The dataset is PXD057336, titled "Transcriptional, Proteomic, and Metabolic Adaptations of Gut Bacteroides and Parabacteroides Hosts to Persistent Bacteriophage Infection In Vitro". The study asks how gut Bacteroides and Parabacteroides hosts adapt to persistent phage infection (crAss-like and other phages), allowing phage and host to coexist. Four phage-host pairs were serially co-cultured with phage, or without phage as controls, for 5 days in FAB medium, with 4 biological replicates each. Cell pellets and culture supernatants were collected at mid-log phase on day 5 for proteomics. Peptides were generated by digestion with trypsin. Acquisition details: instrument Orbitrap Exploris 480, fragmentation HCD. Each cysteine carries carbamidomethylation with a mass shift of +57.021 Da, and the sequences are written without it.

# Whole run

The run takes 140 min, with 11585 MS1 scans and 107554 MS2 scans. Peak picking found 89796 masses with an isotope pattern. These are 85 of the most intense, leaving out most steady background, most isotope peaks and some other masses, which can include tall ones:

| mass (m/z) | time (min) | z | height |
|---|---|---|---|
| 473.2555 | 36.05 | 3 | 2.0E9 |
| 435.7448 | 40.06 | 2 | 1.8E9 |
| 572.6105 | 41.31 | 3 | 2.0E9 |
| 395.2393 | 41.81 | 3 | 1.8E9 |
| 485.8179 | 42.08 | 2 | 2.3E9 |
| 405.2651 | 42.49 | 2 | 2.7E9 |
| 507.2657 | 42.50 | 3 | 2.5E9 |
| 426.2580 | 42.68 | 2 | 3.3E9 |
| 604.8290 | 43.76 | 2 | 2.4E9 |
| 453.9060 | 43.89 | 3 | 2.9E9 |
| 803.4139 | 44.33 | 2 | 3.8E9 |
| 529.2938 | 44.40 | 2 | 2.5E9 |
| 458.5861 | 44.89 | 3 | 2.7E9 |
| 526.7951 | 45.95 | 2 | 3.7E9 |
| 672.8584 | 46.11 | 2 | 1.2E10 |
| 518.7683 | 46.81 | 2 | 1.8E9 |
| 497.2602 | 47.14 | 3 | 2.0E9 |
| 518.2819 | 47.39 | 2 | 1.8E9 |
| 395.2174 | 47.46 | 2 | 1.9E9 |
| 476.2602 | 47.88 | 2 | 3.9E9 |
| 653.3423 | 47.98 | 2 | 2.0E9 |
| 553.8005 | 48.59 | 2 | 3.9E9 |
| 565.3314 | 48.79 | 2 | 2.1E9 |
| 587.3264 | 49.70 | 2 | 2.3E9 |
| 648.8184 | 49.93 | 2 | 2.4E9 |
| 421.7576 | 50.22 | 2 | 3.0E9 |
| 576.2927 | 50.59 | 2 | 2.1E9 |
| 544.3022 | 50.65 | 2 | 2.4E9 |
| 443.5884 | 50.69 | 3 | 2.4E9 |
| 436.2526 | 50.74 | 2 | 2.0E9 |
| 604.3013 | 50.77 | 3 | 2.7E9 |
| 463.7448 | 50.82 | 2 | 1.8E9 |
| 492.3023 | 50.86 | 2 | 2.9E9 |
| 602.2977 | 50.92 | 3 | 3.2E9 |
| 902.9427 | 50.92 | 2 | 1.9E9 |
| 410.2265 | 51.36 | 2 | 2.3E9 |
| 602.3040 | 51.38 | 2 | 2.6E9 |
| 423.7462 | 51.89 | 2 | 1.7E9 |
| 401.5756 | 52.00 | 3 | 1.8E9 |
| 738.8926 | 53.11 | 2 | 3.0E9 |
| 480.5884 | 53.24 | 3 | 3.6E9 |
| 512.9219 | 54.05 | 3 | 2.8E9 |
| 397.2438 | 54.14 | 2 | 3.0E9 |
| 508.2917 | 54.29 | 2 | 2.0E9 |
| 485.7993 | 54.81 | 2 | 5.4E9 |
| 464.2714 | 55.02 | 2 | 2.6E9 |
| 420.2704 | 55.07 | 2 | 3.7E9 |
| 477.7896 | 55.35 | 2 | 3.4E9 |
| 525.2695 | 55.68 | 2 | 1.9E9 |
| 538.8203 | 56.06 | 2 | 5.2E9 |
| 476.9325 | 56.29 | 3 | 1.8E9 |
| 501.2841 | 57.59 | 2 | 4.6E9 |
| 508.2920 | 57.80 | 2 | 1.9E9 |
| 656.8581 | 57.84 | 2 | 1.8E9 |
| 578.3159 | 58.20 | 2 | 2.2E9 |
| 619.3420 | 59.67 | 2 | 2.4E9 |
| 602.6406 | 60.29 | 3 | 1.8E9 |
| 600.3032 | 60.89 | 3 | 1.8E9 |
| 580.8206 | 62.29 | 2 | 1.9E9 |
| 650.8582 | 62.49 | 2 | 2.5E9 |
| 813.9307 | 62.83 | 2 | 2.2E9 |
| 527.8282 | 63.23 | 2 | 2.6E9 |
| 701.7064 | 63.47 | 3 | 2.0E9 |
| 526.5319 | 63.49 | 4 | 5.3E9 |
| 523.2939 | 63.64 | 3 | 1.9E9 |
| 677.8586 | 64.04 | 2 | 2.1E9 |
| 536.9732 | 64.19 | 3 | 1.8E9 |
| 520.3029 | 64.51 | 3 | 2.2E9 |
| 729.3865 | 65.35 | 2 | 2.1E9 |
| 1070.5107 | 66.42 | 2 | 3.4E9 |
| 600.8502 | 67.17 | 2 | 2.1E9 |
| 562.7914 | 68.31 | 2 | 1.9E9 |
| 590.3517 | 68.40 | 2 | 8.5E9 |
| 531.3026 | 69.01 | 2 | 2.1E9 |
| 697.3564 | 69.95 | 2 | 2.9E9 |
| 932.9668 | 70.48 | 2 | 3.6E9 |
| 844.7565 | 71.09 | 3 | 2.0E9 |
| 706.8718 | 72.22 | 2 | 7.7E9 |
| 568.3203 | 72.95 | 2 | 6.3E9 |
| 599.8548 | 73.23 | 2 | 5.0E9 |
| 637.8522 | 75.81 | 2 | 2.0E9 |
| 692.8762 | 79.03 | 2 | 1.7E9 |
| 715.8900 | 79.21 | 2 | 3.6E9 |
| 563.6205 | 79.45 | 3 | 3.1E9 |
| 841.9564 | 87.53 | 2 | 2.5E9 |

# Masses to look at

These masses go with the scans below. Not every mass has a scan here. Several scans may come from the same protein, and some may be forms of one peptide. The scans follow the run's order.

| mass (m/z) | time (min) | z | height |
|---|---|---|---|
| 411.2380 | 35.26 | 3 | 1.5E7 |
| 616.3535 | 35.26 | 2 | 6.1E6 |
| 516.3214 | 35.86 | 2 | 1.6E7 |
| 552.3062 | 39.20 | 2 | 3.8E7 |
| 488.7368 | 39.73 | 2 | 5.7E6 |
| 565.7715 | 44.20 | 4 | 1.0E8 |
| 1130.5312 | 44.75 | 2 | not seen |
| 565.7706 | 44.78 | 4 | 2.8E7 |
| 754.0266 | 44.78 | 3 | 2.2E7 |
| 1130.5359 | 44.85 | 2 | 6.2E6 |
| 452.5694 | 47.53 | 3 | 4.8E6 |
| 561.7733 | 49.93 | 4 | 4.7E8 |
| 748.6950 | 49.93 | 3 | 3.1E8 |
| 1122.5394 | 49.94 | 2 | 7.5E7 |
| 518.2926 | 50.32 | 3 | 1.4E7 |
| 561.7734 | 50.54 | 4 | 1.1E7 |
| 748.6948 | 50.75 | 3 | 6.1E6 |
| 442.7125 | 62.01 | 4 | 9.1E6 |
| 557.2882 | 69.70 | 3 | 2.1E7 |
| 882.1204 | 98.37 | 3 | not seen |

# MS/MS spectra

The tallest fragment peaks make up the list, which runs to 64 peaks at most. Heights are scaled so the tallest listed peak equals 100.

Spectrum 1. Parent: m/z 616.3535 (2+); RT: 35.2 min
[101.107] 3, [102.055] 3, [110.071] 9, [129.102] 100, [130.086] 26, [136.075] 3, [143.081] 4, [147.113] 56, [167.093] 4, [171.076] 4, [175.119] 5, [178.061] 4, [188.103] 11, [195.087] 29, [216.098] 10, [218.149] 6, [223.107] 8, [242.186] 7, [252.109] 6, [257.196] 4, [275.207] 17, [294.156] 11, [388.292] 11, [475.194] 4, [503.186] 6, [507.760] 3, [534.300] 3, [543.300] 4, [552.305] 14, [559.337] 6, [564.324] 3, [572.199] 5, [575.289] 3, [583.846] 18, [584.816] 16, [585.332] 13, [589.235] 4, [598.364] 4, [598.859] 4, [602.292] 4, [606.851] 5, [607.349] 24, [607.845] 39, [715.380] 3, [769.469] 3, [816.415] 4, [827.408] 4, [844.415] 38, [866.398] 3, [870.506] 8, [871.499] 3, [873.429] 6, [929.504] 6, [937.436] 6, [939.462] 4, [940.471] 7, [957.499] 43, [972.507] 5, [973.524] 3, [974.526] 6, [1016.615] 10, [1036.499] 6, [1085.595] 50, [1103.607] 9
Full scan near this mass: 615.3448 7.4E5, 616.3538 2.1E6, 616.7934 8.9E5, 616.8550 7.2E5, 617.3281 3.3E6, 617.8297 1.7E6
Peptide call: NTTERLELKK [firm, 99%]
Protein: Large ribosomal subunit protein bL33 (rpmG, Q8A9A0, Bacteroides thetaiotaomicron)
Annotation:
[101.107] 3 = immonium K, [102.055] 3 = immonium E, [110.071] 9 = none, [129.102] 100 = y1-H2O, [130.086] 26 = y1-NH3, [136.075] 3 = none, [143.081] 4 = none, [147.113] 56 = y1, [167.093] 4 = none, [171.076] 4 = none, [175.119] 5 = none, [178.061] 4 = none, [188.103] 11 = a2, [195.087] 29 = none, [216.098] 10 = b2, [218.149] 6 = none, [223.107] 8 = none, [242.186] 7 = int. LK, [252.109] 6 = none, [257.196] 4 = y2-H2O, [275.207] 17 = y2, [294.156] 11 = none, [388.292] 11 = y3, [475.194] 4 = none, [503.186] 6 = none, [507.760] 3 = none, [534.300] 3 = b9-H2O(2+), [543.300] 4 = b9(2+), [552.305] 14 = none, [559.337] 6 = y9(2+), [564.324] 3 = none, [572.199] 5 = none, [575.289] 3 = none, [583.846] 18 = none, [584.816] 16 = none, [585.332] 13 = none, [589.235] 4 = none, [598.364] 4 = none, [598.859] 4 = none, [602.292] 4 = b5, [606.851] 5 = none, [607.349] 24 = precursor-H2O(2+), [607.845] 39 = precursor-NH3(2+), [715.380] 3 = b6, [769.469] 3 = none, [816.415] 4 = a7, [827.408] 4 = none, [844.415] 38 = b7, [866.398] 3 = none, [870.506] 8 = none, [871.499] 3 = none, [873.429] 6 = none, [929.504] 6 = a8, [937.436] 6 = none, [939.462] 4 = none, [940.471] 7 = b8-NH3, [957.499] 43 = b8, [972.507] 5 = none, [973.524] 3 = none, [974.526] 6 = none, [1016.615] 10 = y8, [1036.499] 6 = none, [1085.595] 50 = b9, [1103.607] 9 = none

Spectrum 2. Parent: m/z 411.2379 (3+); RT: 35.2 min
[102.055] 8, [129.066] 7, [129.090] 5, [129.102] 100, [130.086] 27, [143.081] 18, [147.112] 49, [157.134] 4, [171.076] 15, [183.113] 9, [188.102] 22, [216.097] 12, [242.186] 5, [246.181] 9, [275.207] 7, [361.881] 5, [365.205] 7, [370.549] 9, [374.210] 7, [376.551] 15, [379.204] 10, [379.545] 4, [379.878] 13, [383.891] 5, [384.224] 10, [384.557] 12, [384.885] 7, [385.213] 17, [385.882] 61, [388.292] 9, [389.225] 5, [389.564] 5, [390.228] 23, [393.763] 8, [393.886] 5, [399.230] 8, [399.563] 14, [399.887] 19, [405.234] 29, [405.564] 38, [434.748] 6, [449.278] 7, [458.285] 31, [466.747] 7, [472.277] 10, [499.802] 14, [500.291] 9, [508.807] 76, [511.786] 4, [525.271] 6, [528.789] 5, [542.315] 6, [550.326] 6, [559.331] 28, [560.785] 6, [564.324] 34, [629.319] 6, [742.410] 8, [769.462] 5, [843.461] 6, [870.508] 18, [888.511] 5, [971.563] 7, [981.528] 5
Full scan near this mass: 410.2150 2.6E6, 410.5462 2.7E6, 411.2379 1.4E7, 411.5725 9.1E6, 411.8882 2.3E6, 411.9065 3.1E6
Same neutral mass as scan 1, at another charge and at about the same time. Recurring here: scan 1's b2, y1, y2, y3 and y9(2+).
Peptide call: NTTERLELKK [firm, 99%]
Protein: Large ribosomal subunit protein bL33 (rpmG, Q8A9A0, Bacteroides thetaiotaomicron)
Annotation:
[102.055] 8 = immonium E, [129.066] 7 = none, [129.090] 5 = none, [129.102] 100 = y1-H2O, [130.086] 27 = y1-NH3, [143.081] 18 = none, [147.112] 49 = y1, [157.134] 4 = none, [171.076] 15 = none, [183.113] 9 = none, [188.102] 22 = a2, [216.097] 12 = b2, [242.186] 5 = none, [246.181] 9 = none, [275.207] 7 = y2, [361.881] 5 = none, [365.205] 7 = none, [370.549] 9 = none, [374.210] 7 = none, [376.551] 15 = none, [379.204] 10 = none, [379.545] 4 = none, [379.878] 13 = none, [383.891] 5 = none, [384.224] 10 = none, [384.557] 12 = none, [384.885] 7 = none, [385.213] 17 = none, [385.882] 61 = none, [388.292] 9 = y3, [389.225] 5 = none, [389.564] 5 = none, [390.228] 23 = none, [393.763] 8 = y6(2+), [393.886] 5 = none, [399.230] 8 = none, [399.563] 14 = none, [399.887] 19 = none, [405.234] 29 = precursor-H2O(3+), [405.564] 38 = precursor-NH3(3+), [434.748] 6 = none, [449.278] 7 = y7-H2O(2+), [458.285] 31 = y7(2+), [466.747] 7 = none, [472.277] 10 = none, [499.802] 14 = y8-H2O(2+), [500.291] 9 = y8-NH3(2+), [508.807] 76 = y8(2+), [511.786] 4 = none, [525.271] 6 = none, [528.789] 5 = none, [542.315] 6 = none, [550.326] 6 = y9-H2O(2+), [559.331] 28 = y9(2+), [560.785] 6 = none, [564.324] 34 = none, [629.319] 6 = none, [742.410] 8 = none, [769.462] 5 = none, [843.461] 6 = none, [870.508] 18 = none, [888.511] 5 = none, [971.563] 7 = none, [981.528] 5 = none

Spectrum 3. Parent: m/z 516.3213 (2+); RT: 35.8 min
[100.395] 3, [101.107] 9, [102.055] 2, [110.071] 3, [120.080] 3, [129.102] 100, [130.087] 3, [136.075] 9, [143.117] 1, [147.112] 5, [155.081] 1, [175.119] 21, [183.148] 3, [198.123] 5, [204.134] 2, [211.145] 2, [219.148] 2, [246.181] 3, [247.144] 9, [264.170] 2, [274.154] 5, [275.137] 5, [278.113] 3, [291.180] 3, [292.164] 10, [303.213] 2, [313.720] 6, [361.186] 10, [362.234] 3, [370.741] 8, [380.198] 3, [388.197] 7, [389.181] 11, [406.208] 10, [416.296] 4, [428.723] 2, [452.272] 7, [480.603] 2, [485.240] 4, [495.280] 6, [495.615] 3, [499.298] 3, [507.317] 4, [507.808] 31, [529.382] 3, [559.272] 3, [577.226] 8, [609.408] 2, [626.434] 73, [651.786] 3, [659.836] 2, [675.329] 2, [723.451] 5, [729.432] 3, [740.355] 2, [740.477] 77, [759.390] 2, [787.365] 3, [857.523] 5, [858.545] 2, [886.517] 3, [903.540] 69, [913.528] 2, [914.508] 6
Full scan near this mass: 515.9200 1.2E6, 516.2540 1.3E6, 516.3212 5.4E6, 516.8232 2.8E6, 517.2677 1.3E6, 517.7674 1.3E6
Peptide call: KYNPILKR [firm, 99%]
Protein: Large ribosomal subunit protein bL33 (rpmG, Q8A9A0, Bacteroides thetaiotaomicron)
Annotation:
[100.395] 3 = none, [101.107] 9 = a1, [102.055] 2 = none, [110.071] 3 = none, [120.080] 3 = none, [129.102] 100 = none, [130.087] 3 = none, [136.075] 9 = immonium Y, [143.117] 1 = none, [147.112] 5 = none, [155.081] 1 = none, [175.119] 21 = y1, [183.148] 3 = int. PI-CO, [198.123] 5 = none, [204.134] 2 = none, [211.145] 2 = int. PI, [219.148] 2 = none, [246.181] 3 = none, [247.144] 9 = none, [264.170] 2 = a2, [274.154] 5 = b2-H2O, [275.137] 5 = b2-NH3, [278.113] 3 = int. YN, [291.180] 3 = none, [292.164] 10 = b2, [303.213] 2 = y2, [313.720] 6 = y5(2+), [361.186] 10 = none, [362.234] 3 = none, [370.741] 8 = y6(2+), [380.198] 3 = none, [388.197] 7 = b3-H2O, [389.181] 11 = b3-NH3, [406.208] 10 = b3, [416.296] 4 = y3, [428.723] 2 = none, [452.272] 7 = y7(2+), [480.603] 2 = none, [485.240] 4 = none, [495.280] 6 = none, [495.615] 3 = none, [499.298] 3 = none, [507.317] 4 = precursor-H2O(2+), [507.808] 31 = precursor-NH3(2+), [529.382] 3 = y4, [559.272] 3 = none, [577.226] 8 = none, [609.408] 2 = y5-NH3, [626.434] 73 = y5, [651.786] 3 = none, [659.836] 2 = none, [675.329] 2 = none, [723.451] 5 = y6-NH3, [729.432] 3 = b6, [740.355] 2 = none, [740.477] 77 = y6, [759.390] 2 = none, [787.365] 3 = none, [857.523] 5 = b7, [858.545] 2 = none, [886.517] 3 = y7-NH3, [903.540] 69 = y7, [913.528] 2 = none, [914.508] 6 = none

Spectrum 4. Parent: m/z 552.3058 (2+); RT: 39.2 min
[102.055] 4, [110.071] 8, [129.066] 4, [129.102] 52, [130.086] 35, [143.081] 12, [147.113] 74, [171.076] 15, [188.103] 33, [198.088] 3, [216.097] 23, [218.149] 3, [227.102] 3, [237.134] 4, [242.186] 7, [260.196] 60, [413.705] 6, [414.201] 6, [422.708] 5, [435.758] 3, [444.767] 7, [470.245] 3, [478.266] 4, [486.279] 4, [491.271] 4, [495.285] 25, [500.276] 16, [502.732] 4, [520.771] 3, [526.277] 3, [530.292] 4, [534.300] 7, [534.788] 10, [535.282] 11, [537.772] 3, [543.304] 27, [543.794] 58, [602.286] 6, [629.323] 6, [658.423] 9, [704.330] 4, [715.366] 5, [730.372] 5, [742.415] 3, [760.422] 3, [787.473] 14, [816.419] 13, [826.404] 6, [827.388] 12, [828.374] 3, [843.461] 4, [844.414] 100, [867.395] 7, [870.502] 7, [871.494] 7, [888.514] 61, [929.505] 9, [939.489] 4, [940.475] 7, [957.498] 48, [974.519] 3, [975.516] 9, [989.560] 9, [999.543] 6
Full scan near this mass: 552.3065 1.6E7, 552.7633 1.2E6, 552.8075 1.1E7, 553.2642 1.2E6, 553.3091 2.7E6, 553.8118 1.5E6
Compared with scan 2, this peptide measures about 128.09 Da lighter. Recurring here: scan 2's b2 and y1. Moved by the same mass, divided by the ion's charge: that scan's y3 to 260.196 (y2 here), y9(2+) to 495.285 (y8(2+) here).
Peptide call: NTTERLELK [firm, 99%]
Protein: Large ribosomal subunit protein bL33 (rpmG, Q8A9A0, Bacteroides thetaiotaomicron)
Annotation:
[102.055] 4 = immonium E, [110.071] 8 = none, [129.066] 4 = none, [129.102] 52 = y1-H2O, [130.086] 35 = y1-NH3, [143.081] 12 = none, [147.113] 74 = y1, [171.076] 15 = none, [188.103] 33 = a2, [198.088] 3 = b2-H2O, [216.097] 23 = b2, [218.149] 3 = none, [227.102] 3 = none, [237.134] 4 = none, [242.186] 7 = y2-H2O, [260.196] 60 = y2, [413.705] 6 = b7-H2O(2+), [414.201] 6 = b7-NH3(2+), [422.708] 5 = b7(2+), [435.758] 3 = y7-H2O(2+), [444.767] 7 = none, [470.245] 3 = b8-H2O(2+), [478.266] 4 = none, [486.279] 4 = y8-H2O(2+), [491.271] 4 = none, [495.285] 25 = y8(2+), [500.276] 16 = none, [502.732] 4 = none, [520.771] 3 = none, [526.277] 3 = none, [530.292] 4 = none, [534.300] 7 = none, [534.788] 10 = none, [535.282] 11 = none, [537.772] 3 = none, [543.304] 27 = precursor-H2O(2+), [543.794] 58 = precursor-NH3(2+), [602.286] 6 = b5, [629.323] 6 = none, [658.423] 9 = y5, [704.330] 4 = none, [715.366] 5 = b6, [730.372] 5 = none, [742.415] 3 = none, [760.422] 3 = none, [787.473] 14 = y6, [816.419] 13 = a7, [826.404] 6 = b7-H2O, [827.388] 12 = b7-NH3, [828.374] 3 = none, [843.461] 4 = none, [844.414] 100 = b7, [867.395] 7 = none, [870.502] 7 = y7-H2O, [871.494] 7 = y7-NH3, [888.514] 61 = y7, [929.505] 9 = a8, [939.489] 4 = b8-H2O, [940.475] 7 = b8-NH3, [957.498] 48 = b8, [974.519] 3 = none, [975.516] 9 = none, [989.560] 9 = y8, [999.543] 6 = none

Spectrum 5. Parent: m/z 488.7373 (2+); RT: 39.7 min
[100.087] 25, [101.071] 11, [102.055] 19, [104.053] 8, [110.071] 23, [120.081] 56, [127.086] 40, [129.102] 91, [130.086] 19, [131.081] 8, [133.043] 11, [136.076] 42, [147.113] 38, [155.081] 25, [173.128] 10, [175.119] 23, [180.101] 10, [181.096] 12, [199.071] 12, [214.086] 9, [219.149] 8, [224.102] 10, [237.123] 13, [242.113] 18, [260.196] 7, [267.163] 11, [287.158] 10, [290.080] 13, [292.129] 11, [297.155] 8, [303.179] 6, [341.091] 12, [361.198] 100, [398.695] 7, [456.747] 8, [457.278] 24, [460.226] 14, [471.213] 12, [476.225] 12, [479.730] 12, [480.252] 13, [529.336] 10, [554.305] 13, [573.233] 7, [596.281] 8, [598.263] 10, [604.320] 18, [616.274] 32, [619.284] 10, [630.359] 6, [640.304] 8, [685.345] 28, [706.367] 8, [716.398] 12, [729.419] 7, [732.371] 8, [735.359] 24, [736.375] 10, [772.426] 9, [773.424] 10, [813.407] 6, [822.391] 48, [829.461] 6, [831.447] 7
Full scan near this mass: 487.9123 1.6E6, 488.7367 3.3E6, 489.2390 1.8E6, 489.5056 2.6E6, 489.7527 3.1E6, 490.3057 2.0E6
Peptide call: YQMHLER [good, 95%]
Protein: HU domain-containing protein (DWX27_17610, A0A3E4IKK0, Bacteroides intestinalis)
Annotation:
[100.087] 25 = none, [101.071] 11 = immonium Q, [102.055] 19 = immonium E, [104.053] 8 = immonium M, [110.071] 23 = immonium H, [120.081] 56 = none, [127.086] 40 = none, [129.102] 91 = none, [130.086] 19 = none, [131.081] 8 = none, [133.043] 11 = none, [136.076] 42 = immonium Y, [147.113] 38 = none, [155.081] 25 = none, [173.128] 10 = none, [175.119] 23 = y1, [180.101] 10 = none, [181.096] 12 = none, [199.071] 12 = none, [214.086] 9 = none, [219.149] 8 = none, [224.102] 10 = none, [237.123] 13 = none, [242.113] 18 = none, [260.196] 7 = none, [267.163] 11 = none, [287.158] 10 = none, [290.080] 13 = none, [292.129] 11 = b2, [297.155] 8 = none, [303.179] 6 = none, [341.091] 12 = none, [361.198] 100 = none, [398.695] 7 = y6-NH3(2+), [456.747] 8 = none, [457.278] 24 = none, [460.226] 14 = none, [471.213] 12 = none, [476.225] 12 = none, [479.730] 12 = precursor-H2O(2+), [480.252] 13 = none, [529.336] 10 = none, [554.305] 13 = y4, [573.233] 7 = none, [596.281] 8 = none, [598.263] 10 = none, [604.320] 18 = none, [616.274] 32 = none, [619.284] 10 = none, [630.359] 6 = none, [640.304] 8 = none, [685.345] 28 = y5, [706.367] 8 = none, [716.398] 12 = none, [729.419] 7 = none, [732.371] 8 = none, [735.359] 24 = none, [736.375] 10 = none, [772.426] 9 = none, [773.424] 10 = none, [813.407] 6 = y6, [822.391] 48 = none, [829.461] 6 = none, [831.447] 7 = none

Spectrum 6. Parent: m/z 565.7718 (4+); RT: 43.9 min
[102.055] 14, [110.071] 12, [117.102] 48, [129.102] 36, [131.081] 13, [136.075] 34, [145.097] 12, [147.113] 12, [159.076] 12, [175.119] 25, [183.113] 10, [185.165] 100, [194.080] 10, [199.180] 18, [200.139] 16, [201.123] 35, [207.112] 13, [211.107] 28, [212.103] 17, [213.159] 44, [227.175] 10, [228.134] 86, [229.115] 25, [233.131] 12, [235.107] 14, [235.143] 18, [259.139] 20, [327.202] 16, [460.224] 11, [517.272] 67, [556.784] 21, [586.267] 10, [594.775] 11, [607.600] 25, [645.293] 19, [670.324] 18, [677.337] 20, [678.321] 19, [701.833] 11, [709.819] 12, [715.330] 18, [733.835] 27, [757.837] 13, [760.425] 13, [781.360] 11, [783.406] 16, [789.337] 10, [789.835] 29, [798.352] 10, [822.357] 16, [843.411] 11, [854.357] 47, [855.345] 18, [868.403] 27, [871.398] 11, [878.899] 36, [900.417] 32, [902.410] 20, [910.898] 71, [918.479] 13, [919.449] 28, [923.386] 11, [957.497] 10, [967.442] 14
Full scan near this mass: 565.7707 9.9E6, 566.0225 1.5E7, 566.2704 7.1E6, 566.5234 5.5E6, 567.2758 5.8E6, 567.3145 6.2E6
Peptide call: VQVILECTEHKDSGM(ox)PGTSR [firm, 99%]
Protein: a variant or close relative of Large ribosomal subunit protein bL33 (rpmG, Q8A9A0, Bacteroides thetaiotaomicron)
Annotation:
[102.055] 14 = immonium E, [110.071] 12 = immonium H, [117.102] 48 = none, [129.102] 36 = none, [131.081] 13 = none, [136.075] 34 = none, [145.097] 12 = none, [147.113] 12 = none, [159.076] 12 = none, [175.119] 25 = y1, [183.113] 10 = none, [185.165] 100 = none, [194.080] 10 = none, [199.180] 18 = none, [200.139] 16 = a2, [201.123] 35 = none, [207.112] 13 = none, [211.107] 28 = b2-NH3, [212.103] 17 = none, [213.159] 44 = none, [227.175] 10 = none, [228.134] 86 = b2, [229.115] 25 = none, [233.131] 12 = none, [235.107] 14 = none, [235.143] 18 = none, [259.139] 20 = y5(2+), [327.202] 16 = b3, [460.224] 11 = none, [517.272] 67 = y5, [556.784] 21 = none, [586.267] 10 = none, [594.775] 11 = y11(2+), [607.600] 25 = y16(3+), [645.293] 19 = y17(3+), [670.324] 18 = none, [677.337] 20 = none, [678.321] 19 = y18(3+), [701.833] 11 = none, [709.819] 12 = y13(2+), [715.330] 18 = none, [733.835] 27 = none, [757.837] 13 = y14-CH4SO(2+), [760.425] 13 = none, [781.360] 11 = none, [783.406] 16 = none, [789.337] 10 = none, [789.835] 29 = y14(2+), [798.352] 10 = none, [822.357] 16 = y15-CH4SO(2+), [843.411] 11 = none, [854.357] 47 = y15(2+), [855.345] 18 = none, [868.403] 27 = none, [871.398] 11 = none, [878.899] 36 = y16-CH4SO(2+), [900.417] 32 = none, [902.410] 20 = none, [910.898] 71 = y16(2+), [918.479] 13 = none, [919.449] 28 = none, [923.386] 11 = y9, [957.497] 10 = none, [967.442] 14 = y17(2+)

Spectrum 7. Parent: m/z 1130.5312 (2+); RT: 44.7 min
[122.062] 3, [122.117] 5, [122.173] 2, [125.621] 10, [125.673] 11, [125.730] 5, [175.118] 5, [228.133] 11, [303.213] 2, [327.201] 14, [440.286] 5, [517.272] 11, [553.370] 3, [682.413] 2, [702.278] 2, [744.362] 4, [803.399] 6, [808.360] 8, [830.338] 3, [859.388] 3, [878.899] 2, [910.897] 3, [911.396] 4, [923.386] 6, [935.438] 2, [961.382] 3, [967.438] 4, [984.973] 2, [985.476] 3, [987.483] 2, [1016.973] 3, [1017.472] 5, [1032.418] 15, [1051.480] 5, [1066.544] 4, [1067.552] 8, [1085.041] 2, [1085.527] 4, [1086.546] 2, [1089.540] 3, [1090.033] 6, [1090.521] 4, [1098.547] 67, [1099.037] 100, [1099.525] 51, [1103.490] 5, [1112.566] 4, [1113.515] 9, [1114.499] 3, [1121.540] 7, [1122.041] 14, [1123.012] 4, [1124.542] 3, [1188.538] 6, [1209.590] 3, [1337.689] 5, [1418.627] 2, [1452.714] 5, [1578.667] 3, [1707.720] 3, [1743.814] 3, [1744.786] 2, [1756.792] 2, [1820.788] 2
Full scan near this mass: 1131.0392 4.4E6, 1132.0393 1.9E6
Same neutral mass as scan 6, in a different charge state. Shared peaks include that scan's b2, b3, y1, y5, y9, y16(2+) and y17(2+).
Peptide call: VQVILECTEHKDSGM(ox)PGTSR [good, 90%]
Protein: a variant or close relative of Large ribosomal subunit protein bL33 (rpmG, Q8A9A0, Bacteroides thetaiotaomicron)
Annotation:
[122.062] 3 = none, [122.117] 5 = none, [122.173] 2 = none, [125.621] 10 = none, [125.673] 11 = none, [125.730] 5 = none, [175.118] 5 = y1, [228.133] 11 = b2, [303.213] 2 = none, [327.201] 14 = b3, [440.286] 5 = b4, [517.272] 11 = y5, [553.370] 3 = b5, [682.413] 2 = b6, [702.278] 2 = none, [744.362] 4 = y8-CH4SO, [803.399] 6 = none, [808.360] 8 = y8, [830.338] 3 = none, [859.388] 3 = y9-CH4SO, [878.899] 2 = y16-CH4SO(2+), [910.897] 3 = y16(2+), [911.396] 4 = y16(2+) M+1, [923.386] 6 = y9, [935.438] 2 = y17-CH4SO(2+), [961.382] 3 = none, [967.438] 4 = y17(2+), [984.973] 2 = y18-CH4SO(2+), [985.476] 3 = y18-CH4SO(2+) M+1, [987.483] 2 = y10-CH4SO, [1016.973] 3 = y18(2+), [1017.472] 5 = y18(2+) M+1, [1032.418] 15 = none, [1051.480] 5 = y10, [1066.544] 4 = none, [1067.552] 8 = none, [1085.041] 2 = none, [1085.527] 4 = none, [1086.546] 2 = none, [1089.540] 3 = none, [1090.033] 6 = none, [1090.521] 4 = none, [1098.547] 67 = none, [1099.037] 100 = none, [1099.525] 51 = none, [1103.490] 5 = none, [1112.566] 4 = none, [1113.515] 9 = none, [1114.499] 3 = none, [1121.540] 7 = precursor-H2O(2+), [1122.041] 14 = precursor-H2O(2+) M+1, [1123.012] 4 = none, [1124.542] 3 = y11-CH4SO, [1188.538] 6 = y11, [1209.590] 3 = b10, [1337.689] 5 = b11, [1418.627] 2 = y13, [1452.714] 5 = b12, [1578.667] 3 = y14, [1707.720] 3 = none, [1743.814] 3 = b15, [1744.786] 2 = none, [1756.792] 2 = y16-CH4SO, [1820.788] 2 = y16

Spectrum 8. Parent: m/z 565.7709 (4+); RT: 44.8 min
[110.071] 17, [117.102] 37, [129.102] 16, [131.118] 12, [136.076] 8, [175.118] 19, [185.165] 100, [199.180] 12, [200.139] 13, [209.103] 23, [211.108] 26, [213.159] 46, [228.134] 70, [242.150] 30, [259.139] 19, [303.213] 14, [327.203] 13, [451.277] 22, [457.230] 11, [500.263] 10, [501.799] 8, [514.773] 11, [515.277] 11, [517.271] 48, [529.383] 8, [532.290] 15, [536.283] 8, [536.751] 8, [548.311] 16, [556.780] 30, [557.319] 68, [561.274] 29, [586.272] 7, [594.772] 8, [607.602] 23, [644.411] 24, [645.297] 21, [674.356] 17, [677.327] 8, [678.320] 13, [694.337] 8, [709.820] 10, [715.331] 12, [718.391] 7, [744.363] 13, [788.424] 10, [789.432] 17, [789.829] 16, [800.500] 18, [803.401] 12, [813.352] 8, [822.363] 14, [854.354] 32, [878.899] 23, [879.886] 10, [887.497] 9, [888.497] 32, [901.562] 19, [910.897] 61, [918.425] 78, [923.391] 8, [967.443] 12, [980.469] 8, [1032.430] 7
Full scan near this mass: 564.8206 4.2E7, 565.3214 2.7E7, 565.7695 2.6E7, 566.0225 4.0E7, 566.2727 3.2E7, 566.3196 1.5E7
The same precursor as scan 6. Recurring here: scan 6's y13(2+), y14(2+), y15(2+), y16(2+), y16(3+), y17(2+), y17(3+) and y18(3+).
Peptide call: VQVILECTEHKDSGM(ox)PGTSR [firm, 99%]
Protein: a variant or close relative of Large ribosomal subunit protein bL33 (rpmG, Q8A9A0, Bacteroides thetaiotaomicron)
Annotation:
[110.071] 17 = immonium H, [117.102] 37 = none, [129.102] 16 = none, [131.118] 12 = none, [136.076] 8 = none, [175.118] 19 = y1, [185.165] 100 = none, [199.180] 12 = none, [200.139] 13 = a2, [209.103] 23 = none, [211.108] 26 = b2-NH3, [213.159] 46 = none, [228.134] 70 = b2, [242.150] 30 = none, [259.139] 19 = y5(2+), [303.213] 14 = none, [327.203] 13 = b3, [451.277] 22 = none, [457.230] 11 = none, [500.263] 10 = none, [501.799] 8 = none, [514.773] 11 = none, [515.277] 11 = none, [517.271] 48 = y5, [529.383] 8 = none, [532.290] 15 = none, [536.283] 8 = none, [536.751] 8 = none, [548.311] 16 = none, [556.780] 30 = none, [557.319] 68 = none, [561.274] 29 = precursor-H2O(4+), [586.272] 7 = none, [594.772] 8 = y11(2+), [607.602] 23 = y16(3+), [644.411] 24 = none, [645.297] 21 = y17(3+), [674.356] 17 = none, [677.327] 8 = none, [678.320] 13 = y18(3+), [694.337] 8 = none, [709.820] 10 = y13(2+), [715.331] 12 = none, [718.391] 7 = none, [744.363] 13 = y8-CH4SO, [788.424] 10 = none, [789.432] 17 = none, [789.829] 16 = y14(2+), [800.500] 18 = none, [803.401] 12 = none, [813.352] 8 = none, [822.363] 14 = none, [854.354] 32 = y15(2+), [878.899] 23 = y16-CH4SO(2+), [879.886] 10 = none, [887.497] 9 = none, [888.497] 32 = none, [901.562] 19 = none, [910.897] 61 = y16(2+), [918.425] 78 = none, [923.391] 8 = y9, [967.443] 12 = y17(2+), [980.469] 8 = none, [1032.430] 7 = none
Looks chimeric with: LVDEINASNR [z=2] - 213.159 b2 | 457.230 b4 | 674.356 y6 | 803.401 y7 | 918.425 y8

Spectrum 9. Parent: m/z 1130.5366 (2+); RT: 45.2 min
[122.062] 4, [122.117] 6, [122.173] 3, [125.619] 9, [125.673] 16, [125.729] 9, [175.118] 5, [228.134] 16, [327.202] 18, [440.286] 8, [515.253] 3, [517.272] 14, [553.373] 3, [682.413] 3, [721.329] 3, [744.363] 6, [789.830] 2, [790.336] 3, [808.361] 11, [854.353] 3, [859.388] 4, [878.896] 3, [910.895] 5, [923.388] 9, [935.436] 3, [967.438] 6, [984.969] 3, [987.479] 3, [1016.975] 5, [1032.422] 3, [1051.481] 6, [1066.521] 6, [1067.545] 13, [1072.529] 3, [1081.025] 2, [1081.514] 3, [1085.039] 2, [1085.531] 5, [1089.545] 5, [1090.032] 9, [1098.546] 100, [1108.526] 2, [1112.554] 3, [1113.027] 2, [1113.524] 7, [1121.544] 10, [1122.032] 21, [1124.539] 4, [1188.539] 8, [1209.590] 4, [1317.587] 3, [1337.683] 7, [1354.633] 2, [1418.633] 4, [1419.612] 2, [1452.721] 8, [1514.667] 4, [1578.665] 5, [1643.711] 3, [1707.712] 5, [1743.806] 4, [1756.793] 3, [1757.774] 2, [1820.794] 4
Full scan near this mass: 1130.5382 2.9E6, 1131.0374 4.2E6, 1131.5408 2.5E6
Same neutral mass as scan 6, in a different charge state. The peaks in common include scan 6's b3, y1, y5, y9, y14(2+), y15(2+), y16(2+) and y17(2+).
Peptide call: VQVILECTEHKDSGM(ox)PGTSR [firm, 99%]
Protein: a variant or close relative of Large ribosomal subunit protein bL33 (rpmG, Q8A9A0, Bacteroides thetaiotaomicron)
Annotation:
[122.062] 4 = none, [122.117] 6 = none, [122.173] 3 = none, [125.619] 9 = none, [125.673] 16 = none, [125.729] 9 = none, [175.118] 5 = y1, [228.134] 16 = b2, [327.202] 18 = b3, [440.286] 8 = b4, [515.253] 3 = none, [517.272] 14 = y5, [553.373] 3 = b5, [682.413] 3 = b6, [721.329] 3 = y7, [744.363] 6 = y8-CH4SO, [789.830] 2 = y14(2+), [790.336] 3 = y14(2+) M+1, [808.361] 11 = y8, [854.353] 3 = y15(2+), [859.388] 4 = y9-CH4SO, [878.896] 3 = y16-CH4SO(2+), [910.895] 5 = y16(2+), [923.388] 9 = y9, [935.436] 3 = y17-CH4SO(2+), [967.438] 6 = y17(2+), [984.969] 3 = y18-CH4SO(2+), [987.479] 3 = y10-CH4SO, [1016.975] 5 = y18(2+), [1032.422] 3 = none, [1051.481] 6 = y10, [1066.521] 6 = none, [1067.545] 13 = none, [1072.529] 3 = b9, [1081.025] 2 = none, [1081.514] 3 = none, [1085.039] 2 = none, [1085.531] 5 = none, [1089.545] 5 = none, [1090.032] 9 = none, [1098.546] 100 = none, [1108.526] 2 = none, [1112.554] 3 = none, [1113.027] 2 = none, [1113.524] 7 = none, [1121.544] 10 = precursor-H2O(2+), [1122.032] 21 = precursor-NH3(2+), [1124.539] 4 = y11-CH4SO, [1188.539] 8 = y11, [1209.590] 4 = b10, [1317.587] 3 = y12, [1337.683] 7 = b11, [1354.633] 2 = y13-CH4SO, [1418.633] 4 = y13, [1419.612] 2 = none, [1452.721] 8 = b12, [1514.667] 4 = y14-CH4SO, [1578.665] 5 = y14, [1643.711] 3 = y15-CH4SO, [1707.712] 5 = y15, [1743.806] 4 = b15, [1756.793] 3 = y16-CH4SO, [1757.774] 2 = none, [1820.794] 4 = y16

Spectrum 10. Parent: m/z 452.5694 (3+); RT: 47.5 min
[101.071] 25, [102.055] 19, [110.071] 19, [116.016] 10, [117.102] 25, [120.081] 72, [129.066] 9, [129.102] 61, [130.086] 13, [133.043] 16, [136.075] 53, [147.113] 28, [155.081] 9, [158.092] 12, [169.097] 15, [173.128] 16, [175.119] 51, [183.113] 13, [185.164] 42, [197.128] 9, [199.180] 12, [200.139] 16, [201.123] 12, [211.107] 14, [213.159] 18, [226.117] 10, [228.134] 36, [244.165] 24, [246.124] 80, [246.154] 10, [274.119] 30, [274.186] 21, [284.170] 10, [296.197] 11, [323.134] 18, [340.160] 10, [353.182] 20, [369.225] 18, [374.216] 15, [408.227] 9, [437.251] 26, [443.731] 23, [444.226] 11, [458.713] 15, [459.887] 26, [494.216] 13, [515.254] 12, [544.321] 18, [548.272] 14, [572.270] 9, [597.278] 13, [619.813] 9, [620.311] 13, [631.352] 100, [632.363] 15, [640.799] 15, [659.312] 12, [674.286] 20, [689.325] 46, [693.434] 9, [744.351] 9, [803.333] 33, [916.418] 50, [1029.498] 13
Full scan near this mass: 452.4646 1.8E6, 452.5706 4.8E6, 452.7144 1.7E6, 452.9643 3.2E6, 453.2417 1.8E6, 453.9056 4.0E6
Compared with scan 7, this peptide measures about 904.36 Da lighter. Recurring here: that scan's b2. Shifted by that mass, divided by the ion's charge: that scan's y11 to 284.170 (y2 here), y16 to 916.418 (y7 here), y16(2+) to 458.713 (y7(2+) here), y17(2+) to 515.254 (y8(2+) here).
Peptide call: VQVILECTEHK [firm, 99%]
Protein: Large ribosomal subunit protein bL33 (rpmG, Q8A9A0, Bacteroides thetaiotaomicron)
Annotation:
[101.071] 25 = immonium Q, [102.055] 19 = immonium E, [110.071] 19 = immonium H, [116.016] 10 = none, [117.102] 25 = none, [120.081] 72 = none, [129.066] 9 = none, [129.102] 61 = y1-H2O, [130.086] 13 = y1-NH3, [133.043] 16 = immonium C(cam), [136.075] 53 = none, [147.113] 28 = y1, [155.081] 9 = none, [158.092] 12 = none, [169.097] 15 = none, [173.128] 16 = none, [175.119] 51 = none, [183.113] 13 = none, [185.164] 42 = none, [197.128] 9 = none, [199.180] 12 = none, [200.139] 16 = a2, [201.123] 12 = none, [211.107] 14 = b2-NH3, [213.159] 18 = none, [226.117] 10 = none, [228.134] 36 = b2, [244.165] 24 = none, [246.124] 80 = none, [246.154] 10 = none, [274.119] 30 = none, [274.186] 21 = none, [284.170] 10 = y2, [296.197] 11 = none, [323.134] 18 = none, [340.160] 10 = none, [353.182] 20 = none, [369.225] 18 = none, [374.216] 15 = none, [408.227] 9 = none, [437.251] 26 = none, [443.731] 23 = none, [444.226] 11 = none, [458.713] 15 = y7(2+), [459.887] 26 = none, [494.216] 13 = none, [515.254] 12 = y8(2+), [544.321] 18 = none, [548.272] 14 = none, [572.270] 9 = none, [597.278] 13 = none, [619.813] 9 = y10-H2O(2+), [620.311] 13 = y10-H2O(2+) M+1, [631.352] 100 = none, [632.363] 15 = none, [640.799] 15 = none, [659.312] 12 = none, [674.286] 20 = y5, [689.325] 46 = none, [693.434] 9 = none, [744.351] 9 = none, [803.333] 33 = y6, [916.418] 50 = y7, [1029.498] 13 = y8

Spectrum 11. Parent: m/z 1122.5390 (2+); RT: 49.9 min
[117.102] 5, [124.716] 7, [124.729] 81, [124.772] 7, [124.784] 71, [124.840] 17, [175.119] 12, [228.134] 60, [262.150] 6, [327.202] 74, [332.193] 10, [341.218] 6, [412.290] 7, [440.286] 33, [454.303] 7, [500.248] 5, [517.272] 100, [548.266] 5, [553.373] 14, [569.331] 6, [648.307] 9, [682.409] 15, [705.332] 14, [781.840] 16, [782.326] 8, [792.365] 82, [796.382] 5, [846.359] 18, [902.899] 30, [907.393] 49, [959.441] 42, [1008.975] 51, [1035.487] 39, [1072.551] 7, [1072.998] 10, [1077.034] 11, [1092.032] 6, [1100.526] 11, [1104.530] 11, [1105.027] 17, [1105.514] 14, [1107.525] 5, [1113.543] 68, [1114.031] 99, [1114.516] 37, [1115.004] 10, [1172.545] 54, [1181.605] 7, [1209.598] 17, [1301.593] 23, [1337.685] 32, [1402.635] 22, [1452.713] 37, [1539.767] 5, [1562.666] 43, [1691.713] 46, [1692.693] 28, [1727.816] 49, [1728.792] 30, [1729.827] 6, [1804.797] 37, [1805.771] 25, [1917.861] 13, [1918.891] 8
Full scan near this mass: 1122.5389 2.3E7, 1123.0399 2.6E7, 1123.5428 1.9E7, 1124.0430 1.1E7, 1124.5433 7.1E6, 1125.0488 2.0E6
Against scan 7, the neutral mass is about 15.98 Da lighter. Shared peaks include that scan's b4, b5, b6, b10, b11, b12, y1 and y5. Moved by the same mass: scan 7's b15 to 1727.816, y8 to 792.365, y9 to 907.393, y10 to 1035.487, y11 to 1172.545.
Peptide call: VQVILECTEHKDSGMPGTSR [firm, 99%]
Protein: a variant or close relative of Large ribosomal subunit protein bL33 (rpmG, Q8A9A0, Bacteroides thetaiotaomicron)
Annotation:
[117.102] 5 = none, [124.716] 7 = none, [124.729] 81 = none, [124.772] 7 = none, [124.784] 71 = none, [124.840] 17 = none, [175.119] 12 = y1, [228.134] 60 = b2, [262.150] 6 = y2, [327.202] 74 = b3, [332.193] 10 = none, [341.218] 6 = int. QVI, [412.290] 7 = a4, [440.286] 33 = b4, [454.303] 7 = int. QVIL, [500.248] 5 = y5-NH3, [517.272] 100 = y5, [548.266] 5 = none, [553.373] 14 = b5, [569.331] 6 = none, [648.307] 9 = y6, [682.409] 15 = b6, [705.332] 14 = y7, [781.840] 16 = y14(2+), [782.326] 8 = none, [792.365] 82 = y8, [796.382] 5 = none, [846.359] 18 = y15(2+), [902.899] 30 = y16(2+), [907.393] 49 = y9, [959.441] 42 = y17(2+), [1008.975] 51 = y18(2+), [1035.487] 39 = y10, [1072.551] 7 = none, [1072.998] 10 = y19(2+), [1077.034] 11 = none, [1092.032] 6 = none, [1100.526] 11 = none, [1104.530] 11 = none, [1105.027] 17 = none, [1105.514] 14 = none, [1107.525] 5 = none, [1113.543] 68 = precursor-H2O(2+), [1114.031] 99 = precursor-NH3(2+), [1114.516] 37 = none, [1115.004] 10 = none, [1172.545] 54 = y11, [1181.605] 7 = none, [1209.598] 17 = b10, [1301.593] 23 = y12, [1337.685] 32 = b11, [1402.635] 22 = y13, [1452.713] 37 = b12, [1539.767] 5 = none, [1562.666] 43 = y14, [1691.713] 46 = y15, [1692.693] 28 = none, [1727.816] 49 = b15, [1728.792] 30 = none, [1729.827] 6 = none, [1804.797] 37 = y16, [1805.771] 25 = none, [1917.861] 13 = y17, [1918.891] 8 = none

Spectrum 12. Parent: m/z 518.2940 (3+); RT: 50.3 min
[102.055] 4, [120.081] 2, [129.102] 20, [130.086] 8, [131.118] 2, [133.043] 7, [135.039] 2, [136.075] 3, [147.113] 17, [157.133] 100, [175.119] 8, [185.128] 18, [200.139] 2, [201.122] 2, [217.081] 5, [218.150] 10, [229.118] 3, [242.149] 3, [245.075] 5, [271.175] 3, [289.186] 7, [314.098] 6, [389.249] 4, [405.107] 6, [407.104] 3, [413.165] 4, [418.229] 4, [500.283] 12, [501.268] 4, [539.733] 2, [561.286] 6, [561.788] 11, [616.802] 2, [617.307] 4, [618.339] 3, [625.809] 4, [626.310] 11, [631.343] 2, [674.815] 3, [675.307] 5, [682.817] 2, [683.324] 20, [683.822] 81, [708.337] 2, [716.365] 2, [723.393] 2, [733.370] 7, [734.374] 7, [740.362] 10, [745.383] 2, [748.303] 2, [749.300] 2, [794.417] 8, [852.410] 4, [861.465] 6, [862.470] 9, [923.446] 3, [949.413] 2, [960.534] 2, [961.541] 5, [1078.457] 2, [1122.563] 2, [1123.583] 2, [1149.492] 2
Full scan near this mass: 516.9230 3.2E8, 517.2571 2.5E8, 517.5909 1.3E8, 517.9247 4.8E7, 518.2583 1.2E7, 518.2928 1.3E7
Peptide call: no confident match
Seems to contain ions of: AIDECVKDTVEAAK [z=3] - 147.113 y1 | 185.128 b2 | 218.150 y2 | 289.186 y3 | 418.229 y4 | 733.370 y7 | 861.465 y8 | 960.534 y9

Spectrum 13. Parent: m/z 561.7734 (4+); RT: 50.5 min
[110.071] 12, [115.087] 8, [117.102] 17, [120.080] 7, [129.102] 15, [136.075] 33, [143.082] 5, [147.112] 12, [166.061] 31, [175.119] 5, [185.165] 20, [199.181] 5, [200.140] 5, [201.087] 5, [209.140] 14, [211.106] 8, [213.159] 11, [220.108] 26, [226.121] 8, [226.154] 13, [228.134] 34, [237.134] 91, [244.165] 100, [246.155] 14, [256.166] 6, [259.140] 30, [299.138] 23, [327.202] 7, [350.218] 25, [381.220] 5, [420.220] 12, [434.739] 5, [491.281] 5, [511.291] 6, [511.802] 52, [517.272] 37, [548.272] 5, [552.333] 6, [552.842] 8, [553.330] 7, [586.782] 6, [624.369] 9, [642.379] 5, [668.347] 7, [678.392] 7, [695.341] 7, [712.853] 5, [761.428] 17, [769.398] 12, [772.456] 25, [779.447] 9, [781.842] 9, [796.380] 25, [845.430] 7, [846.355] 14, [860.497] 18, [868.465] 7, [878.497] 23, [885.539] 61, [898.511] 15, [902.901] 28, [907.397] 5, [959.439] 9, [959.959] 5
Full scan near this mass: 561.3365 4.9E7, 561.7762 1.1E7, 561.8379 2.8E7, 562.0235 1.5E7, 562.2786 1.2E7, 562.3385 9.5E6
Same neutral mass as scan 11, at another charge. The peaks in common include that scan's b3, y1, y5, y9, y14(2+), y15(2+), y16(2+) and y17(2+).
Peptide call: VQVILECTEHKDSGMPGTSR [firm, 99%]
Protein: a variant or close relative of Large ribosomal subunit protein bL33 (rpmG, Q8A9A0, Bacteroides thetaiotaomicron)
Annotation:
[110.071] 12 = immonium H, [115.087] 8 = none, [117.102] 17 = none, [120.080] 7 = none, [129.102] 15 = none, [136.075] 33 = none, [143.082] 5 = none, [147.112] 12 = none, [166.061] 31 = none, [175.119] 5 = y1, [185.165] 20 = none, [199.181] 5 = none, [200.140] 5 = a2, [201.087] 5 = none, [209.140] 14 = none, [211.106] 8 = b2-NH3, [213.159] 11 = none, [220.108] 26 = none, [226.121] 8 = none, [226.154] 13 = none, [228.134] 34 = b2, [237.134] 91 = none, [244.165] 100 = none, [246.155] 14 = none, [256.166] 6 = none, [259.140] 30 = y5(2+), [299.138] 23 = none, [327.202] 7 = b3, [350.218] 25 = none, [381.220] 5 = none, [420.220] 12 = y4, [434.739] 5 = none, [491.281] 5 = none, [511.291] 6 = none, [511.802] 52 = none, [517.272] 37 = y5, [548.272] 5 = none, [552.333] 6 = none, [552.842] 8 = none, [553.330] 7 = none, [586.782] 6 = y11(2+), [624.369] 9 = none, [642.379] 5 = none, [668.347] 7 = none, [678.392] 7 = none, [695.341] 7 = none, [712.853] 5 = none, [761.428] 17 = none, [769.398] 12 = none, [772.456] 25 = none, [779.447] 9 = none, [781.842] 9 = y14(2+), [796.380] 25 = none, [845.430] 7 = none, [846.355] 14 = y15(2+), [860.497] 18 = none, [868.465] 7 = none, [878.497] 23 = none, [885.539] 61 = none, [898.511] 15 = none, [902.901] 28 = y16(2+), [907.397] 5 = y9, [959.439] 9 = y17(2+), [959.959] 5 = none
Looks chimeric with: VHLTNITVPK [z=2] - 147.112 y1 | 237.134 b2 | 244.165 y2 | 350.218 b3 | 678.392 b6 | 772.456 y7 | 885.539 y8

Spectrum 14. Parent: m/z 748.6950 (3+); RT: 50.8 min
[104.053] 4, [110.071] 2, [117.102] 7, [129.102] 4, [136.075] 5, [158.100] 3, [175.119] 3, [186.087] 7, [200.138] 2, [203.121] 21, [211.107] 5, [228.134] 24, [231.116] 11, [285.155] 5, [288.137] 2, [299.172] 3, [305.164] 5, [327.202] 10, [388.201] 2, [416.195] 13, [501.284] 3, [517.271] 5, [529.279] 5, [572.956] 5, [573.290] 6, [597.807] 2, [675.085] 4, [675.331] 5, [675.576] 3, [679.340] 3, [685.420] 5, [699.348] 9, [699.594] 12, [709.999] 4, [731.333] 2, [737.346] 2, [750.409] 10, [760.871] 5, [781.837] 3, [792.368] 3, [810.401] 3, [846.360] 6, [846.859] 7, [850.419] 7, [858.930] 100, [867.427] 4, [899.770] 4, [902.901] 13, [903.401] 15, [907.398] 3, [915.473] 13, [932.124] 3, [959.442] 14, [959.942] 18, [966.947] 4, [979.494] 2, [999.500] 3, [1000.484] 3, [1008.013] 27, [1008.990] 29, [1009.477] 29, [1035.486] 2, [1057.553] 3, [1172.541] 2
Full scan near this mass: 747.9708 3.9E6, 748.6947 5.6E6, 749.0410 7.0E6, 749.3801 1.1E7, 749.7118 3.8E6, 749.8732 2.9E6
Same neutral mass as scan 11, at another charge. Shared peaks include scan 11's y8, y9, y10, y11, y14(2+), y15(2+), y16(2+) and y17(2+).
Peptide call: VQVILECTEHKDSGMPGTSR [firm, 99%]
Protein: a variant or close relative of Large ribosomal subunit protein bL33 (rpmG, Q8A9A0, Bacteroides thetaiotaomicron)
Annotation:
[104.053] 4 = immonium M, [110.071] 2 = immonium H, [117.102] 7 = none, [129.102] 4 = none, [136.075] 5 = none, [158.100] 3 = none, [175.119] 3 = y1, [186.087] 7 = none, [200.138] 2 = a2, [203.121] 21 = none, [211.107] 5 = b2-NH3, [228.134] 24 = b2, [231.116] 11 = none, [285.155] 5 = none, [288.137] 2 = none, [299.172] 3 = none, [305.164] 5 = none, [327.202] 10 = b3, [388.201] 2 = none, [416.195] 13 = none, [501.284] 3 = none, [517.271] 5 = y5, [529.279] 5 = none, [572.956] 5 = none, [573.290] 6 = none, [597.807] 2 = none, [675.085] 4 = none, [675.331] 5 = none, [675.576] 3 = none, [679.340] 3 = none, [685.420] 5 = none, [699.348] 9 = none, [699.594] 12 = none, [709.999] 4 = none, [731.333] 2 = none, [737.346] 2 = none, [750.409] 10 = none, [760.871] 5 = none, [781.837] 3 = y14(2+), [792.368] 3 = y8, [810.401] 3 = none, [846.360] 6 = y15(2+), [846.859] 7 = y15(2+) M+1, [850.419] 7 = none, [858.930] 100 = none, [867.427] 4 = none, [899.770] 4 = none, [902.901] 13 = y16(2+), [903.401] 15 = y16(2+) M+1, [907.398] 3 = y9, [915.473] 13 = none, [932.124] 3 = none, [959.442] 14 = y17(2+), [959.942] 18 = y17(2+) M+1, [966.947] 4 = none, [979.494] 2 = none, [999.500] 3 = none, [1000.484] 3 = none, [1008.013] 27 = none, [1008.990] 29 = none, [1009.477] 29 = none, [1035.486] 2 = y10, [1057.553] 3 = none, [1172.541] 2 = y11

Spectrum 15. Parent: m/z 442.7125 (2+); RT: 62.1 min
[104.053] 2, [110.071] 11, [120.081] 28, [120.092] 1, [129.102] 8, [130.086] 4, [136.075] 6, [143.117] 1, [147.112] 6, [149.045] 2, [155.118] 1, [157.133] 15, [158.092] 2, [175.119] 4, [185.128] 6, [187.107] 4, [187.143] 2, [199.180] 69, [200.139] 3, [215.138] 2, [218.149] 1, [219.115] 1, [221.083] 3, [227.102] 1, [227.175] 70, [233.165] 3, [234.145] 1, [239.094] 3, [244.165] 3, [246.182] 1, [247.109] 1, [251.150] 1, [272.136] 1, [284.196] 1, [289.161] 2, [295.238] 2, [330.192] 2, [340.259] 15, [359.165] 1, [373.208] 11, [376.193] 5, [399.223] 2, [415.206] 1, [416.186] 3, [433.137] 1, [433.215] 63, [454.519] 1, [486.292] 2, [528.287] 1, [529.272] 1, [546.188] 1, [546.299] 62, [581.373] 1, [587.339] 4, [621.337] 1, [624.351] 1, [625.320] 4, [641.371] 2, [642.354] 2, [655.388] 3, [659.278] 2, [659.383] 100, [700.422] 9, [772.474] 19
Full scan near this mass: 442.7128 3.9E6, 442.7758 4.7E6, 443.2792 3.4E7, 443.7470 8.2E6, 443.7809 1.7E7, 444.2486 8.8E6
Peptide call: no peptide assigned

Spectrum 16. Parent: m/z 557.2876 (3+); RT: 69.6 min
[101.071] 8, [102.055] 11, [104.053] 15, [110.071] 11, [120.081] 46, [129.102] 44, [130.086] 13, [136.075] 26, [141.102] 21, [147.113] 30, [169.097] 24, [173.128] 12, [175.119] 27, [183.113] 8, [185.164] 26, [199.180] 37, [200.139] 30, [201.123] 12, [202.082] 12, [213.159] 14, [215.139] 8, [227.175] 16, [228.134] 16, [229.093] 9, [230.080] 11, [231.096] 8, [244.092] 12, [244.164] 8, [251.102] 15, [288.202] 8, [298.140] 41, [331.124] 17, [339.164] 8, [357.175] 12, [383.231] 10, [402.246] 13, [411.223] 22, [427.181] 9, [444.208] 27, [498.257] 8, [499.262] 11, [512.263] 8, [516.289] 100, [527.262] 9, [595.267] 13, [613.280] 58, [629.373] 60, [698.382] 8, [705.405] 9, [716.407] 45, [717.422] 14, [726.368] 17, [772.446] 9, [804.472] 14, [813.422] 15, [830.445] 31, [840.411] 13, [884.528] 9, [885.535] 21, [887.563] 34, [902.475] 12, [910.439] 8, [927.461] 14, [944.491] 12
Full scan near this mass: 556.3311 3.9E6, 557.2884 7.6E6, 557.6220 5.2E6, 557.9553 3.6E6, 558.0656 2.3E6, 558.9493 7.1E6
Peptide call: IGIFPTMKNEYSAAK [speculative, 25%]
Protein: Zinc-dependent metalloprotease (LD004_04115, A0AAW4SUX2, Bacteroides xylanisolvens), if the peptide is right
Annotation:
[101.071] 8 = none, [102.055] 11 = immonium E, [104.053] 15 = immonium M, [110.071] 11 = none, [120.081] 46 = immonium F, [129.102] 44 = y1-H2O, [130.086] 13 = y1-NH3, [136.075] 26 = immonium Y, [141.102] 21 = none, [147.113] 30 = y1, [169.097] 24 = none, [173.128] 12 = none, [175.119] 27 = none, [183.113] 8 = none, [185.164] 26 = none, [199.180] 37 = none, [200.139] 30 = y2-H2O, [201.123] 12 = y2-NH3, [202.082] 12 = none, [213.159] 14 = none, [215.139] 8 = none, [227.175] 16 = none, [228.134] 16 = none, [229.093] 9 = none, [230.080] 11 = none, [231.096] 8 = none, [244.092] 12 = none, [244.164] 8 = none, [251.102] 15 = none, [288.202] 8 = none, [298.140] 41 = none, [331.124] 17 = none, [339.164] 8 = none, [357.175] 12 = none, [383.231] 10 = none, [402.246] 13 = none, [411.223] 22 = none, [427.181] 9 = none, [444.208] 27 = none, [498.257] 8 = none, [499.262] 11 = none, [512.263] 8 = none, [516.289] 100 = none, [527.262] 9 = none, [595.267] 13 = none, [613.280] 58 = none, [629.373] 60 = b6, [698.382] 8 = none, [705.405] 9 = none, [716.407] 45 = none, [717.422] 14 = none, [726.368] 17 = none, [772.446] 9 = none, [804.472] 14 = none, [813.422] 15 = none, [830.445] 31 = none, [840.411] 13 = none, [884.528] 9 = none, [885.535] 21 = none, [887.563] 34 = none, [902.475] 12 = none, [910.439] 8 = none, [927.461] 14 = none, [944.491] 12 = none

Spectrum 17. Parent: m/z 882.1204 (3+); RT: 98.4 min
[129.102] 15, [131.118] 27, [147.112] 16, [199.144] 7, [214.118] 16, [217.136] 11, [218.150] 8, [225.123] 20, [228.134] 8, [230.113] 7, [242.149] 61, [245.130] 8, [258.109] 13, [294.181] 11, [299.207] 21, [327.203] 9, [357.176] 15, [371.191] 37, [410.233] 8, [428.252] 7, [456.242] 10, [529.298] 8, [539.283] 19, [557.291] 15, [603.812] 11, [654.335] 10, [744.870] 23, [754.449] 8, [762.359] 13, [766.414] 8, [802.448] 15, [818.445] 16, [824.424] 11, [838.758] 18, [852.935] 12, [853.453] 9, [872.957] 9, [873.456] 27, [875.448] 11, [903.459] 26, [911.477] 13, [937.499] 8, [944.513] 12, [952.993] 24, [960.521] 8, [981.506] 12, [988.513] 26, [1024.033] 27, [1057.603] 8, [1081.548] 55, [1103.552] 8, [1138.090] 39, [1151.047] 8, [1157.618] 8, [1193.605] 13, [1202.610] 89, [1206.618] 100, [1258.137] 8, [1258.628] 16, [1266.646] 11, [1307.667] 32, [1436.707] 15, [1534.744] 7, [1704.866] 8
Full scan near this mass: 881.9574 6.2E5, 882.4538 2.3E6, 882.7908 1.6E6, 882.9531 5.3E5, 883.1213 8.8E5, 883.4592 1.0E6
Peptide call: QVIQSYLEERAKSDPLFATSYAK [speculative, 30%]
Annotation:
[129.102] 15 = y1-H2O, [131.118] 27 = none, [147.112] 16 = y1, [199.144] 7 = none, [214.118] 16 = none, [217.136] 11 = none, [218.150] 8 = y2, [225.123] 20 = none, [228.134] 8 = b2, [230.113] 7 = none, [242.149] 61 = none, [245.130] 8 = none, [258.109] 13 = none, [294.181] 11 = none, [299.207] 21 = none, [327.203] 9 = none, [357.176] 15 = none, [371.191] 37 = none, [410.233] 8 = none, [428.252] 7 = none, [456.242] 10 = none, [529.298] 8 = none, [539.283] 19 = b5-NH3, [557.291] 15 = none, [603.812] 11 = none, [654.335] 10 = none, [744.870] 23 = none, [754.449] 8 = none, [762.359] 13 = none, [766.414] 8 = none, [802.448] 15 = none, [818.445] 16 = none, [824.424] 11 = b14(2+), [838.758] 18 = none, [852.935] 12 = none, [853.453] 9 = none, [872.957] 9 = b15(2+), [873.456] 27 = none, [875.448] 11 = none, [903.459] 26 = none, [911.477] 13 = none, [937.499] 8 = none, [944.513] 12 = none, [952.993] 24 = none, [960.521] 8 = none, [981.506] 12 = none, [988.513] 26 = none, [1024.033] 27 = none, [1057.603] 8 = none, [1081.548] 55 = none, [1103.552] 8 = none, [1138.090] 39 = none, [1151.047] 8 = none, [1157.618] 8 = none, [1193.605] 13 = none, [1202.610] 89 = none, [1206.618] 100 = none, [1258.137] 8 = none, [1258.628] 16 = none, [1266.646] 11 = none, [1307.667] 32 = none, [1436.707] 15 = none, [1534.744] 7 = none, [1704.866] 8 = none

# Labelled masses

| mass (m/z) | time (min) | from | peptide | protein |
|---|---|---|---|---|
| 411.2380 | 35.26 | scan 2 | NTTERLELKK | rpmG |
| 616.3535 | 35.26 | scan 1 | NTTERLELKK | rpmG |
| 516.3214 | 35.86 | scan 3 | KYNPILKR | rpmG |
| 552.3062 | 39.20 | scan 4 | NTTERLELK | rpmG |
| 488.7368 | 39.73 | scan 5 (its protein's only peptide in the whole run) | YQMHLER | HU domain-containing protein (A0A3E4IKK0) (rests on one peptide) |
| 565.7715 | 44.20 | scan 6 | VQVILECTEHKDSGM(ox)PGTSR | a variant or close relative of rpmG |
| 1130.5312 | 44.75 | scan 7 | VQVILECTEHKDSGM(ox)PGTSR | a variant or close relative of rpmG |
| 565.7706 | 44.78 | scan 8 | VQVILECTEHKDSGM(ox)PGTSR | a variant or close relative of rpmG |
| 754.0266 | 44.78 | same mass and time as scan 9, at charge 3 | VQVILECTEHKDSGM(ox)PGTSR | a variant or close relative of rpmG |
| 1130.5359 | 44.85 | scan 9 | VQVILECTEHKDSGM(ox)PGTSR | a variant or close relative of rpmG |
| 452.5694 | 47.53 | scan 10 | VQVILECTEHK | rpmG |
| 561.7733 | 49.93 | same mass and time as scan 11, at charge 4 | VQVILECTEHKDSGMPGTSR | a variant or close relative of rpmG |
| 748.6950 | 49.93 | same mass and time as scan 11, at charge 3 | VQVILECTEHKDSGMPGTSR | a variant or close relative of rpmG |
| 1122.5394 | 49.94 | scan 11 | VQVILECTEHKDSGMPGTSR | a variant or close relative of rpmG |
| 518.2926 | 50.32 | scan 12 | unknown | - |
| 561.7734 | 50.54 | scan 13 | VQVILECTEHKDSGMPGTSR | a variant or close relative of rpmG |
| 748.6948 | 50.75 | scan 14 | VQVILECTEHKDSGMPGTSR | a variant or close relative of rpmG |
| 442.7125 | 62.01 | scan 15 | unknown | - |
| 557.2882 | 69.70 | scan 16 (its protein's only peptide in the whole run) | IGIFPTMKNEYSAAK (only a guess) | Zinc-dependent metalloprotease (A0AAW4SUX2), if the peptide is right (rests on one peptide) |
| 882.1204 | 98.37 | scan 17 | QVIQSYLEERAKSDPLFATSYAK (only a guess) | - |

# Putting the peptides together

- Scans 1, 2, 3, 4, 6, 7, 8, 9, 10, 11, 13 and 14: 5 peptides of Large ribosomal subunit protein bL33 (rpmG, Q8A9A0, Bacteroides thetaiotaomicron) or of its close relatives.